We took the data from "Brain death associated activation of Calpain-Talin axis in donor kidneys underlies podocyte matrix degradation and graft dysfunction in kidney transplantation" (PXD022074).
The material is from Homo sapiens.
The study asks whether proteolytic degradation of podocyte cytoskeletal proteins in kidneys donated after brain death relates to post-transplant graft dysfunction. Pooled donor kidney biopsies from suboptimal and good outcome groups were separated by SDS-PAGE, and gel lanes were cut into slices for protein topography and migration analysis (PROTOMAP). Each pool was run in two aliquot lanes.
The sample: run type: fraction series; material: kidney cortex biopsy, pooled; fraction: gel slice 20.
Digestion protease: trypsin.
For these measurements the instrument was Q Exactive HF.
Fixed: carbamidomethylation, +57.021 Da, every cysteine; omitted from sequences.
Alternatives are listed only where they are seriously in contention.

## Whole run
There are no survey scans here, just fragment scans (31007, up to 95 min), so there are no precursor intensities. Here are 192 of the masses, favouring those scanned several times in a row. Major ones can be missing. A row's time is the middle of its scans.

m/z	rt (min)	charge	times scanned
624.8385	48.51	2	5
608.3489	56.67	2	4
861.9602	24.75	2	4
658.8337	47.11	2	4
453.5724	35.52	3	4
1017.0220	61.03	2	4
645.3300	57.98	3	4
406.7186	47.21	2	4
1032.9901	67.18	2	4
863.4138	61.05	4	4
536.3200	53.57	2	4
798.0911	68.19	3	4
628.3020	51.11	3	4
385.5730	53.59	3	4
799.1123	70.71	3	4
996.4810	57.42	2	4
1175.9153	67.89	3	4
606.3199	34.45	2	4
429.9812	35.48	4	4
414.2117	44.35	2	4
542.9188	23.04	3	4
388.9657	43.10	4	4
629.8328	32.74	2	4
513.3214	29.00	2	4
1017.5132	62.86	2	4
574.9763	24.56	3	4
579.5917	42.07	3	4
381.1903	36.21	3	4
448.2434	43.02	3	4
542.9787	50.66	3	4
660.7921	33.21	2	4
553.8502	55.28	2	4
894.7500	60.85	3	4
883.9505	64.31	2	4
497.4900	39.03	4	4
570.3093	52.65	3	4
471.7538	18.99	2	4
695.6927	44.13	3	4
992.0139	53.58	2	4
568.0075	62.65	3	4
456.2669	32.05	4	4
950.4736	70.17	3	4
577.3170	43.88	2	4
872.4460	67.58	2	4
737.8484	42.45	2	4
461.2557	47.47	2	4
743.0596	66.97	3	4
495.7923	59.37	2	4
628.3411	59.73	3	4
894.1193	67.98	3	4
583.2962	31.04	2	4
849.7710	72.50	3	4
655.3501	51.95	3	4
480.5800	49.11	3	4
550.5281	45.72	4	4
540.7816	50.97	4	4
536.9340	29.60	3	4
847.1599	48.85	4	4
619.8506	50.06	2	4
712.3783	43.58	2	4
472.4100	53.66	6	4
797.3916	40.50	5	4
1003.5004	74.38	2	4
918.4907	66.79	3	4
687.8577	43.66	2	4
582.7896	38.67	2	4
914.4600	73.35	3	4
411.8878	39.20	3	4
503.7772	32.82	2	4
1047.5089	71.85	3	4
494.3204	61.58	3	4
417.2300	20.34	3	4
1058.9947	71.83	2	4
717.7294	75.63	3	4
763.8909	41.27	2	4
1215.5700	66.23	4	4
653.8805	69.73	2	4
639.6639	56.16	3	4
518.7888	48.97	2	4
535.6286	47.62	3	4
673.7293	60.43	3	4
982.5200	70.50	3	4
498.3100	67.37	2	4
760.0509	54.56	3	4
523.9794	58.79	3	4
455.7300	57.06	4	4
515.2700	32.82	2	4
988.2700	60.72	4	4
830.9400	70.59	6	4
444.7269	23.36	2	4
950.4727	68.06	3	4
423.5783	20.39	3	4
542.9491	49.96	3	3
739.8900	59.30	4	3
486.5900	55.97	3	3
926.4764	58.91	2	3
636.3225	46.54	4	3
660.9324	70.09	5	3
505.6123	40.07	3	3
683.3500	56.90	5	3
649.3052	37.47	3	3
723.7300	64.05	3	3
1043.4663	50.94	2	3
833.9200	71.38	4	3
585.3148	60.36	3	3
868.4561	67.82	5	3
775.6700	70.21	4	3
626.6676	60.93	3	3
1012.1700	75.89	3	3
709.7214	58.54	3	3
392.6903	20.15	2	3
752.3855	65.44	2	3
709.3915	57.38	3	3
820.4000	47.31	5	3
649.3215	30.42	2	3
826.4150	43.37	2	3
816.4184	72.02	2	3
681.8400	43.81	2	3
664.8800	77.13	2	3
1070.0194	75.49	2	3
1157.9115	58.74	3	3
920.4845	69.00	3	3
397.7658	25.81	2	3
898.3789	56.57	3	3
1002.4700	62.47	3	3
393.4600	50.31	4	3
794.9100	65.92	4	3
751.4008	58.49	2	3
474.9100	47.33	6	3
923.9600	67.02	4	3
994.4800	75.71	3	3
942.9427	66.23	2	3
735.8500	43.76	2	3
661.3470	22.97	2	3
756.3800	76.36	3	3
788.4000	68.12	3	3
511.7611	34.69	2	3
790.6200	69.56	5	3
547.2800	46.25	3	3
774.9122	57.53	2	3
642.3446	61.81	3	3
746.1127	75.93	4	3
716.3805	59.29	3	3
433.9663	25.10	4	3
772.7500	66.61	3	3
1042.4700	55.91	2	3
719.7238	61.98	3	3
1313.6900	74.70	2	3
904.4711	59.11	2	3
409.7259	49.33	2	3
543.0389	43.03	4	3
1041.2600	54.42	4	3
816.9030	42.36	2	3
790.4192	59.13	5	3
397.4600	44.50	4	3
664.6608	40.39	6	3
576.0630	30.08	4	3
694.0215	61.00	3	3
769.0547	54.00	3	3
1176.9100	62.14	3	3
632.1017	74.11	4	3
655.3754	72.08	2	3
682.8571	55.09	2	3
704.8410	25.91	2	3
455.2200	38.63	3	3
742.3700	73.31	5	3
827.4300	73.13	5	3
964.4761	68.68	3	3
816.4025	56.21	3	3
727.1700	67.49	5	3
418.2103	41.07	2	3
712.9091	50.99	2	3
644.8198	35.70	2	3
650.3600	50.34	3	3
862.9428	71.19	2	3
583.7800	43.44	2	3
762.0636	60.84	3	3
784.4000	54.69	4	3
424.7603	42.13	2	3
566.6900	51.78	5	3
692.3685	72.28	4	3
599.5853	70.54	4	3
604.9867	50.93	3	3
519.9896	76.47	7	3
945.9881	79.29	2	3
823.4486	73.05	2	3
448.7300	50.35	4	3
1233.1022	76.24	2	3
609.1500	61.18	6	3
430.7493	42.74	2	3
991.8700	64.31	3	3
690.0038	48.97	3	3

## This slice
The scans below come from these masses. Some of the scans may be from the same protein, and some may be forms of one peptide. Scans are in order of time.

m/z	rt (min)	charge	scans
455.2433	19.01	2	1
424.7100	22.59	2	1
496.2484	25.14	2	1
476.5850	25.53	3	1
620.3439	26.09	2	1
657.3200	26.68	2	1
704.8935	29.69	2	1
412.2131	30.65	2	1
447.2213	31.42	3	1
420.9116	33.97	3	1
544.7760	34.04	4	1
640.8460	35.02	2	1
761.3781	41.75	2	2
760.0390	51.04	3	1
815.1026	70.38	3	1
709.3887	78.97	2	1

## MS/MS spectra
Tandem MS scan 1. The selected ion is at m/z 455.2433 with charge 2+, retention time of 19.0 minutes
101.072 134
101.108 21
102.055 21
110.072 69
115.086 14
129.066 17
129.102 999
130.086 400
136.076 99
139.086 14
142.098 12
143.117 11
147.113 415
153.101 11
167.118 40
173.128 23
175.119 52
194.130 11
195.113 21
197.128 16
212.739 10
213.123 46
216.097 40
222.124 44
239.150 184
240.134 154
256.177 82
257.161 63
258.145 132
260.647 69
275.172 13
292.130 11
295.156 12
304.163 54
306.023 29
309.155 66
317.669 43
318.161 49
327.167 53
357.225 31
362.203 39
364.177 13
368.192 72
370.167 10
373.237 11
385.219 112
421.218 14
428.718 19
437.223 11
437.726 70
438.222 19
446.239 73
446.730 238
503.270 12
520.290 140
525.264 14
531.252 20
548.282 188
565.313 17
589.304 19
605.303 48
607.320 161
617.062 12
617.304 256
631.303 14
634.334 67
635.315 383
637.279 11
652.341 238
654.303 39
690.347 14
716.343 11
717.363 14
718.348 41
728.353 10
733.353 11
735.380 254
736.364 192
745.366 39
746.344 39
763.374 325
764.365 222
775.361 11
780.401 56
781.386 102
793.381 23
What each peak is: 147.113: y1 +K; 275.172: y2 +Q; 362.203: y3 +S; 525.264: y4 +Y; 654.303: y5 +E; 256.177: b2 +VR; 385.219: b3 +E; 548.282: b4 +Y; 635.315: b5 +S; 318.161: b5++; 763.374: b6 +Q; 129.102: y1-H2O; 130.086: y1-NH3; 257.161: y2-H2O; 258.145: y2-NH3; 637.279: y5-NH3; 793.381: y6-NH3; 239.150: b2-NH3; 368.192: b3-NH3; 531.252: b4-NH3; 617.304: b5-H2O; 309.155: b5-H2O++; 745.366: b6-H2O; 746.344: b6-NH3; 357.225: a3; 520.290: a4; 607.320: a5; 735.380: a6; 446.239: parent-H2O++; 446.730: parent-NH3++; 216.097: int SQ; 101.072: imm(Q); 101.108: imm(K); 102.055: imm(E); 136.076: imm(Y)
Rank 1: VREYSQK
Assignment confidence: 99%
Also possible: nothing close
From: Tetratricopeptide repeat protein 9C (TTC9C, Q8N5M4)

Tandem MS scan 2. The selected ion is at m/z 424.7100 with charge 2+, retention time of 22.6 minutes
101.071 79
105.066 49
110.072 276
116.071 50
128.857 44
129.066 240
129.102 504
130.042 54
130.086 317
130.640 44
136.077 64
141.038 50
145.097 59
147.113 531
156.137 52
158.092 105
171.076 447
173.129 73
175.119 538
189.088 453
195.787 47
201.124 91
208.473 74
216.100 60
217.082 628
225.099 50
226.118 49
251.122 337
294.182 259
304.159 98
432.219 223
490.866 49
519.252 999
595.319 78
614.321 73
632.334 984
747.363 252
What each peak is: 175.119: y1 +R; 304.159: y2 +E; 432.219: y3 +Q; 519.252: y4 +S; 632.334: y5 +L; 747.363: y6 +D; 217.082: b2 +TD; 158.092: y1-NH3; 251.122: y4-H2O++; 614.321: y5-H2O; 189.088: a2; 173.129: int LS-CO; 201.124: int LS; 101.071: imm(Q)
Rank 1: TDLSQER
Assignment confidence: 99%
Also possible: nothing close
From: Ras-related protein Rab-17 (RAB17, Q9H0T7)

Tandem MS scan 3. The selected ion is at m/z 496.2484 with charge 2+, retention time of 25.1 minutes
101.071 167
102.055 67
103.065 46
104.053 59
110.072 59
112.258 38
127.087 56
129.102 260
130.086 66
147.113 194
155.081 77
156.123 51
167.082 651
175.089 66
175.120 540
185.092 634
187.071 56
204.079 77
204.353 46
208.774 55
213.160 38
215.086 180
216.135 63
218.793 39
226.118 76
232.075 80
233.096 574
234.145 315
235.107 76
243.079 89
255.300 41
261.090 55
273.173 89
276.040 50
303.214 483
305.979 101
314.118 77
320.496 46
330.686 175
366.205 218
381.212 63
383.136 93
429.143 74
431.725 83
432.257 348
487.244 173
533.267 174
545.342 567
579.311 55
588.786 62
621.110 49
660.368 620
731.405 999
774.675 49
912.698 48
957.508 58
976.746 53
What each peak is: 175.120: y1 +R; 303.214: y2 +K; 432.257: y3 +E; 545.342: y4 +L; 273.173: y4++; 660.368: y5 +D; 330.686: y5++; 731.405: y6 +A; 366.205: y6++; 431.725: y7++ +M; 261.090: b2 +EM; 243.079: b2-H2O; 314.118: b3-H2O; 429.143: b4-H2O; 102.055: a1; 233.096: a2; 487.244: parent-H2O++; 187.071: int AD; 104.053: imm(M)
Rank 1: EMADLEKR
Assignment confidence: 99%
Also possible: nothing close
From: COMM domain-containing protein 5 (COMMD5, Q9GZQ3)

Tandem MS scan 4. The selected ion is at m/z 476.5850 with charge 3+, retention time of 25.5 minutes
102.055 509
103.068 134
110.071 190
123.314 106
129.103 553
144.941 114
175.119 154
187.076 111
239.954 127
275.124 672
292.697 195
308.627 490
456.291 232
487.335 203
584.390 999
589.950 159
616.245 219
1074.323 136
What each peak is: 487.335: y4; 584.390: y5 +P; 292.697: y5++; 275.124: b2 +HH; 616.245: b5 +PED; 308.627: b5++; 129.103: y1-H2O; 102.055: imm(E); 110.071: imm(H)
Rank 1: HHPEDVEPALRK
Assignment confidence: 90%
Also possible: nothing close
From: Aldo-keto reductase family 1 member A1 (AKR1A1, P14550)

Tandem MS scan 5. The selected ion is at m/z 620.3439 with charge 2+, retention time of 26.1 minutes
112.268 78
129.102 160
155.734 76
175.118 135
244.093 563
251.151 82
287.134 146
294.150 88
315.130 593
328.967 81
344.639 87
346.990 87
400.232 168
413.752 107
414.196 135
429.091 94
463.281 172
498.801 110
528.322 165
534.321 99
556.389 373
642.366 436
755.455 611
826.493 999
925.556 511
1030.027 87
What each peak is: 175.118: y1 +R; 400.232: y4 +GPA; 528.322: y5 +K; 642.366: y6 +N; 755.455: y7 +L; 826.493: y8 +A; 413.752: y8++; 925.556: y9 +V; 463.281: y9++; 498.801: y10++ +A; 534.321: y11++ +A; 244.093: b3 +GDA; 315.130: b4 +A; 414.196: b5 +V; 287.134: a4
Rank 1: GDAAVALNKGPAR
Assignment confidence: 99%
Also possible: nothing close
From: Ras-related protein Rab-17 (RAB17, Q9H0T7)

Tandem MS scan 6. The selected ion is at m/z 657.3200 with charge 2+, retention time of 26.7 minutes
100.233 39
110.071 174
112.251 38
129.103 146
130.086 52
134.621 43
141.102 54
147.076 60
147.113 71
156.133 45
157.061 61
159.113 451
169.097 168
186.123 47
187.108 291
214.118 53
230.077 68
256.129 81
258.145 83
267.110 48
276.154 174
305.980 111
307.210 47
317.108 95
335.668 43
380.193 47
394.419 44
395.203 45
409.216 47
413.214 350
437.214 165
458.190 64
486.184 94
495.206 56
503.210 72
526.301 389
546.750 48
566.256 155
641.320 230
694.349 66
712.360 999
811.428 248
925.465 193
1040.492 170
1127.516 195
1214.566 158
What each peak is: 147.113: y1 +K; 276.154: y2 +E; 413.214: y3 +H; 526.301: y4 +L; 641.320: y5 +D; 712.360: y6 +A; 811.428: y7 +V; 925.465: y8 +N; 1040.492: y9 +D; 1127.516: y10 +S; 1214.566: y11 +S; 187.108: b2 +VS; 503.210: b5 +SDN; 129.103: y1-H2O; 130.086: y1-NH3; 258.145: y2-H2O; 395.203: y3-H2O; 694.349: y6-H2O; 169.097: b2-H2O; 256.129: b3-H2O; 486.184: b5-NH3; 159.113: a2; 186.123: int NV-CO; 214.118: int NV; 230.077: int DN; 267.110: int HE; 317.108: int SDN; 380.193: int LHE; 437.214: int ADLH; 110.071: imm(H)
Rank 1: VSSDNVADLHEK
Assignment confidence: 99%
Also possible: nothing close
From: Proteasome subunit beta type-5 (PSMB5, P28074)

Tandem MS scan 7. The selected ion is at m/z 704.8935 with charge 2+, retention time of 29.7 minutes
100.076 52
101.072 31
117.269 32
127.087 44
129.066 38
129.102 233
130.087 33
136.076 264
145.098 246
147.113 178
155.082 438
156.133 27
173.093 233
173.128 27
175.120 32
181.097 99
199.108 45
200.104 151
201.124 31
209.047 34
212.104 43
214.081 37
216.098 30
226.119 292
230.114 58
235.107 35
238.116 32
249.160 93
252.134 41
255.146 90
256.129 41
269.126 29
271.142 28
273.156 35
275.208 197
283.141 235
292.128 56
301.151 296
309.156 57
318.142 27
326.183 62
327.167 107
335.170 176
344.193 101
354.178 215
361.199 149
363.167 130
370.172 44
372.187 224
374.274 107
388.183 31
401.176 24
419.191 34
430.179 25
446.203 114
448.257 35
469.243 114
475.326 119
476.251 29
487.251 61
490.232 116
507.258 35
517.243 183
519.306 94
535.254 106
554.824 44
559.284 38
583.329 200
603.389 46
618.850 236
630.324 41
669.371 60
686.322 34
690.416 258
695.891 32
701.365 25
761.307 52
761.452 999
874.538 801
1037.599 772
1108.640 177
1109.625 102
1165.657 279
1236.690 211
What each peak is: 147.113: y1 +K; 275.208: y2 +K; 374.274: y3 +V; 475.326: y4 +T; 603.389: y5 +Q; 690.416: y6 +S; 761.452: y7 +A; 874.538: y8 +I; 1037.599: y9 +Y; 519.306: y9++; 1108.640: y10 +A; 554.824: y10++; 1165.657: y11 +G; 583.329: y11++; 1236.690: y12 +A; 618.850: y12++; 669.371: y13++ +T; 173.093: b2 +AT; 301.151: b4 +AG; 372.187: b5 +A; 535.254: b6 +Y; 129.102: y1-H2O; 130.087: y1-NH3; 155.082: b2-H2O; 226.119: b3-H2O; 283.141: b4-H2O; 354.178: b5-H2O; 517.243: b6-H2O; 630.324: b7-H2O; 701.365: b8-H2O; 145.098: a2; 273.156: a4; 344.193: a5; 507.258: a6; 695.891: parent-H2O++; 129.066: int AG; 173.128: int TV-CO; 200.104: int AGA; 201.124: int TV; 212.104: int QT-H2O; 216.098: int SQ; 230.114: int QT; 235.107: int AY; 292.128: int GAY; 363.167: int AGAY; 388.183: int ASQT; 101.072: imm(Q); 136.076: imm(Y)
Rank 1: ATAGAYIASQTVKK
Assignment confidence: 99%
Also possible: nothing close
From: Proteasome subunit beta type-5 (PSMB5, P28074)

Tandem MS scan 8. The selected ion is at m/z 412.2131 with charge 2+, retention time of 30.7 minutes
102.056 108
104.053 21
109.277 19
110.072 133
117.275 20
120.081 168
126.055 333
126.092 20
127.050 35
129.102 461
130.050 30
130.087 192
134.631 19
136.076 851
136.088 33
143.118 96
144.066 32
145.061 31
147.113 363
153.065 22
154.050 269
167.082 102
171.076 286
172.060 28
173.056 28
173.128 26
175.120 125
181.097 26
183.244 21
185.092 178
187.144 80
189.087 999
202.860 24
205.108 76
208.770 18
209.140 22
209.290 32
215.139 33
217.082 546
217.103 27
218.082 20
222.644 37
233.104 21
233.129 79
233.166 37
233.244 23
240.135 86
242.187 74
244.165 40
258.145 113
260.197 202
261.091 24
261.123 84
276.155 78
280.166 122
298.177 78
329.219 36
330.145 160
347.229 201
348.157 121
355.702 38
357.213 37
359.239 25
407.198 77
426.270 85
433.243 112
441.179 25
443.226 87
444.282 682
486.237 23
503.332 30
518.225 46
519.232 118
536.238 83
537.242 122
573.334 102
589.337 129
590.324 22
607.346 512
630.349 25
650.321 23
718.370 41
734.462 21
What each peak is: 147.113: y1 +K; 260.197: y2 +I; 347.229: y3 +S; 444.282: y4 +P; 222.644: y4++; 607.346: y5 +Y; 217.082: b2 +SE; 129.102: y1-H2O; 130.087: y1-NH3; 242.187: y2-H2O; 329.219: y3-H2O; 426.270: y4-H2O; 589.337: y5-H2O; 590.324: y5-NH3; 189.087: a2; 167.082: int PS-H2O; 185.092: int PS; 233.129: int YP-CO; 261.123: int YP; 280.166: int PSI-H2O; 298.177: int PSI; 330.145: int YPS-H2O; 348.157: int YPS; 102.056: imm(E); 136.076: imm(Y)
Rank 1: SEYPSIK
Assignment confidence: 95%
Also possible: nothing close
From: NPC intracellular cholesterol transporter 2 (NPC2, P61916)

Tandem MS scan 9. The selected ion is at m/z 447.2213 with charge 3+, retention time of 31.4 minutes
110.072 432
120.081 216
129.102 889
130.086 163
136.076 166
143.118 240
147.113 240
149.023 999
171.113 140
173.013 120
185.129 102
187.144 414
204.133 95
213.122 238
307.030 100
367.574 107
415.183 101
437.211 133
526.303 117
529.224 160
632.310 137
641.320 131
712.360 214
Compared with scan 6, the neutral mass is about 26.02 Da heavier. The peaks in common include that scan's y1, y4, y5 and y6. Moved by the same mass: scan 6's b2 to 213.122, b5 to 529.224.
What each peak is: 147.113: y1 +K; 526.303: y4 +LHE; 641.320: y5 +D; 712.360: y6 +A; 213.122: b2 +[+26.0157]-VS; 415.183: b4 +SD; 529.224: b5 +N; 129.102: y1-H2O; 130.086: y1-NH3; 185.129: a2; 437.211: int ADLH; 110.072: imm(H)
Rank 1: [+26.0157]-VSSDNVADLHEK
Assignment confidence: 85%
Also possible: nothing close
From: Proteasome subunit beta type-5 (PSMB5, P28074)

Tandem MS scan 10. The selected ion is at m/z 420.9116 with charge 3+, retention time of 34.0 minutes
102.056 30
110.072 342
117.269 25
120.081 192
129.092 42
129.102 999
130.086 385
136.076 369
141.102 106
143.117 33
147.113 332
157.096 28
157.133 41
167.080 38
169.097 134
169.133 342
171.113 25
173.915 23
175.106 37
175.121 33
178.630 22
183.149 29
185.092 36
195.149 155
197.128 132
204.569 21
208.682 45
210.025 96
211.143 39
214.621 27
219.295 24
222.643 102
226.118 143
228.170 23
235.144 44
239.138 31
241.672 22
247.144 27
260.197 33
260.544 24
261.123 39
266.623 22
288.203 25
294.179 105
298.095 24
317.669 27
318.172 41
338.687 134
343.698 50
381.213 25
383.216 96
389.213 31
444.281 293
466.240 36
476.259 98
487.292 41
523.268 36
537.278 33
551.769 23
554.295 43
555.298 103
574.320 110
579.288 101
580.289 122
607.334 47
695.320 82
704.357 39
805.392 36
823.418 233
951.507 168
Compared with scan 8, the neutral mass is about 437.30 Da heavier. The peaks in common include scan 8's y1, y2, y4, y4++ and y5.
What each peak is: 147.113: y1 +K; 260.197: y2 +I; 444.281: y4 +PS; 222.643: y4++; 607.334: y5 +Y; 823.418: y7 +SE; 951.507: y8 +K; 476.259: y8++; 574.320: y10++ +PV; 383.216: y10+++; 211.143: b2 +LP; 129.102: y1-H2O; 130.086: y1-NH3; 183.149: a2; 704.357: int PVKSEY; 102.056: imm(E); 136.076: imm(Y)
Rank 1: LPVKSEYPSIK
Assignment confidence: 99%
Also possible: nothing close
From: NPC intracellular cholesterol transporter 2 (NPC2, P61916)

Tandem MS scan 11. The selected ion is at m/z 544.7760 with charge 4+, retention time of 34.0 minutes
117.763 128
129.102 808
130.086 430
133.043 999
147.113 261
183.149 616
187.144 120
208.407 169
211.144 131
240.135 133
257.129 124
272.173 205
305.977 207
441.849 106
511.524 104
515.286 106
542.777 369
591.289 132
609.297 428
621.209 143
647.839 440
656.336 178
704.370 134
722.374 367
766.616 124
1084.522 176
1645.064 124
What each peak is: 147.113: y1 +K; 656.336: y5; 1084.522: y10; 542.777: y10++; 647.839: y12++ +PL; 257.129: b2 +QQ; 609.297: b6; 722.374: b7 +L; 129.102: y1-H2O; 130.086: y1-NH3; 591.289: b6-H2O; 704.370: b7-H2O; 183.149: int PL-CO; 211.144: int PL; 133.043: imm(C(cam))
Rank 1: QQTPPGLCPLAGNSVHEDKK
Assignment confidence: 90%
Also possible: nothing close
From: Oligoribonuclease, mitochondrial (REXO2, Q9Y3B8)

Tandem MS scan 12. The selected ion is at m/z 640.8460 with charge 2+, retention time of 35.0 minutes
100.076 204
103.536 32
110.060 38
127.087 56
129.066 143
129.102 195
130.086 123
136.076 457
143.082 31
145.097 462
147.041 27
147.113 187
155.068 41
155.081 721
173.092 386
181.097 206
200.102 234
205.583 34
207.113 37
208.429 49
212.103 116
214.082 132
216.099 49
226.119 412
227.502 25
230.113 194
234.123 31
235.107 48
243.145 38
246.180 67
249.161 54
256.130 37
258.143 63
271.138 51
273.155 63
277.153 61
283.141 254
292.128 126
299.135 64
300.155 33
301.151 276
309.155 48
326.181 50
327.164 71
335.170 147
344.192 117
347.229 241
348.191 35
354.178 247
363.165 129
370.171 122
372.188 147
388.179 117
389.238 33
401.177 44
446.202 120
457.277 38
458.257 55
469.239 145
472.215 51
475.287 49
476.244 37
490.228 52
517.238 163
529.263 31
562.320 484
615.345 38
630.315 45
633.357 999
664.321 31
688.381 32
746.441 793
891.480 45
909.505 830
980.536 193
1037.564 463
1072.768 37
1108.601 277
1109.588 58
Against scan 7, this peptide measures about 128.10 Da lighter. Recurring here: that scan's b2, b4, b5 and y1. Moved by the same mass: that scan's y3 to 246.180 (y2 here), y4 to 347.229 (y3 here), y5 to 475.287 (y4 here), y6 to 562.320 (y5 here), y7 to 633.357 (y6 here).
What each peak is: 147.113: y1 +K; 246.180: y2 +V; 347.229: y3 +T; 475.287: y4 +Q; 562.320: y5 +S; 633.357: y6 +A; 746.441: y7 +I; 909.505: y8 +Y; 980.536: y9 +A; 1037.564: y10 +G; 1108.601: y11 +A; 173.092: b2 +AT; 301.151: b4 +AG; 372.188: b5 +A; 129.102: y1-H2O; 130.086: y1-NH3; 457.277: y4-H2O; 458.257: y4-NH3; 615.345: y6-H2O; 155.081: b2-H2O; 226.119: b3-H2O; 283.141: b4-H2O; 354.178: b5-H2O; 517.238: b6-H2O; 145.097: a2; 273.155: a4; 344.192: a5; 129.066: int AG; 200.102: int AGA; 207.113: int AY-CO; 212.103: int QT-H2O; 216.099: int SQ; 230.113: int QT; 235.107: int AY; 249.161: int YI-CO; 277.153: int YI; 292.128: int GAY; 348.191: int AYI; 363.165: int AGAY; 136.076: imm(Y)
Rank 1: ATAGAYIASQTVK
Assignment confidence: 99%
Also possible: nothing close
From: Proteasome subunit beta type-5 (PSMB5, P28074)

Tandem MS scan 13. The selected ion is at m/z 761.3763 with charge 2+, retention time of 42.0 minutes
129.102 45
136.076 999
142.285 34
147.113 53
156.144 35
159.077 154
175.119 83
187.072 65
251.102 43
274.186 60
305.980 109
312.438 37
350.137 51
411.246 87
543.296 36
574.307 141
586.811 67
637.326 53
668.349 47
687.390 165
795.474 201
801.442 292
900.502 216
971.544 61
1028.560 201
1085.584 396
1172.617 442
What each peak is: 175.119: y1 +R; 274.186: y2 +V; 411.246: y3 +H; 574.307: y4 +Y; 687.390: y5 +L; 801.442: y6 +N; 900.502: y7 +V; 971.544: y8 +A; 1028.560: y9 +G; 1085.584: y10 +G; 543.296: y10++; 1172.617: y11 +S; 586.811: y11++; 668.349: y12++ +Y; 187.072: b2 +DA; 350.137: b3 +Y; 159.077: a2; 251.102: int YS; 136.076: imm(Y)
Rank 1: DAYSGGAVNLYHVR
Assignment confidence: 99%
Also possible: nothing close
From: Proteasome subunit beta type-5 (PSMB5, P28074)

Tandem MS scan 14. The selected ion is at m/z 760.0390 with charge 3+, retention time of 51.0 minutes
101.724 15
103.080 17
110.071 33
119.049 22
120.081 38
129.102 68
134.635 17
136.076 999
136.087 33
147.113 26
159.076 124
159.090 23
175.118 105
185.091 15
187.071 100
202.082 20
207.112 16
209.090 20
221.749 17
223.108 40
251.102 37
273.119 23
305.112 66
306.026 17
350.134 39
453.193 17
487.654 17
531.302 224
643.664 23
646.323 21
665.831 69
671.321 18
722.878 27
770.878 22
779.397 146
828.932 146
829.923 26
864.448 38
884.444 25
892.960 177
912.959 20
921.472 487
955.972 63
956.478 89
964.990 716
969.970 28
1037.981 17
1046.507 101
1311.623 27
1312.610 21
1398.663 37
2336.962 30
Against scan 13, this peptide measures about 756.36 Da heavier. Recurring here: scan 13's b2, b3 and y1. Moved by the same mass, divided by the ion's charge: that scan's y10++ to 921.472 (y16++ here), y11++ to 964.990 (y17++ here).
What each peak is: 175.118: y1 +R; 531.302: y4 +GWI; 646.323: y5 +D; 665.831: y10++; 779.397: y12++ +NL; 828.932: y13++ +V; 864.448: y14++ +A; 892.960: y15++ +G; 921.472: y16++ +G; 964.990: y17++ +S; 643.664: y17+++; 187.071: b2 +DA; 350.134: b3 +Y; 770.878: y12-NH3++; 884.444: y15-NH3++; 912.959: y16-NH3++; 955.972: y17-H2O++; 956.478: y17-NH3++; 159.076: a2; 202.082: int SGG; 223.108: int YS-CO; 251.102: int YS; 273.119: int SGGA; 110.071: imm(H); 136.076: imm(Y); 159.090: imm(W)
Rank 1: DAYSGGAVNLYHVREDGWIR
Assignment confidence: 99%
Also possible: nothing close
From: Proteasome subunit beta type-5 (PSMB5, P28074)

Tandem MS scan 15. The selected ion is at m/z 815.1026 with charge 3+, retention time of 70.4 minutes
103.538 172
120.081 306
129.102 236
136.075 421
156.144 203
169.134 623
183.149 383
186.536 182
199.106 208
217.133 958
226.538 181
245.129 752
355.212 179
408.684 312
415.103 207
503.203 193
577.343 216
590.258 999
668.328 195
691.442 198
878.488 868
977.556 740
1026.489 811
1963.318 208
What each peak is: nothing assigned
Rank 1: no confident match

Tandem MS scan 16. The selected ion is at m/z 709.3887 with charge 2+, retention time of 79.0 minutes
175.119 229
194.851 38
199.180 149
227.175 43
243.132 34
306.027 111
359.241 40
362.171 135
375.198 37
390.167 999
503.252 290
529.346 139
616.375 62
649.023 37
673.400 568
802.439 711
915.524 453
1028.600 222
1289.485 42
What each peak is: 175.119: y1 +R; 915.524: y7; 1028.600: y8 +L; 390.167: b3 +YEP; 503.252: b4 +L; 362.171: a3
Rank 1: YEPLMLRKPDR
Assignment confidence: 45%
Also possible: nothing close
From: Intermembrane lipid transfer protein VPS13D (VPS13D, Q5THJ4), if the peptide is right

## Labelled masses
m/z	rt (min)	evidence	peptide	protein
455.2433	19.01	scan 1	VREYSQK	TTC9C
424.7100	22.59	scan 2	TDLSQER	RAB17
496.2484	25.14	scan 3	EMADLEKR	COMMD5
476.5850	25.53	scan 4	HHPEDVEPALRK	AKR1A1
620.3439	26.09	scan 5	GDAAVALNKGPAR	RAB17
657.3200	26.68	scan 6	VSSDNVADLHEK	PSMB5
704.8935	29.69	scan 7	ATAGAYIASQTVKK	PSMB5
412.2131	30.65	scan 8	SEYPSIK	NPC2
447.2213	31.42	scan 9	[+26.0157]-VSSDNVADLHEK	PSMB5
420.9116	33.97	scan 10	LPVKSEYPSIK	NPC2
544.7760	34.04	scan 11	QQTPPGLCPLAGNSVHEDKK	REXO2
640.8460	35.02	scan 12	ATAGAYIASQTVK	PSMB5
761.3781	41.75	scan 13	DAYSGGAVNLYHVR	PSMB5
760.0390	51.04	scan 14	DAYSGGAVNLYHVREDGWIR	PSMB5
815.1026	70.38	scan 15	unassigned	-
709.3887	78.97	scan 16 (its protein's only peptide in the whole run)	YEPLMLRKPDR (only a guess)	VPS13D, if the peptide is right (rests on one peptide)

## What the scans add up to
- Scans 2 and 5: 2 peptides of Ras-related protein Rab-17 (RAB17, Q9H0T7). These scans cover residues 134-140 and 193-205 of its 212 residues.
- Scans 6, 7, 9, 12, 13 and 14: 5 peptides of Proteasome subunit beta type-5 (PSMB5, P28074). These scans cover residues 79-92 and 226-257 of its 263 residues.
- Scans 8 and 10: 2 peptides of NPC intracellular cholesterol transporter 2 (NPC2, P61916). These scans cover residues 113-123 of its 151 residues.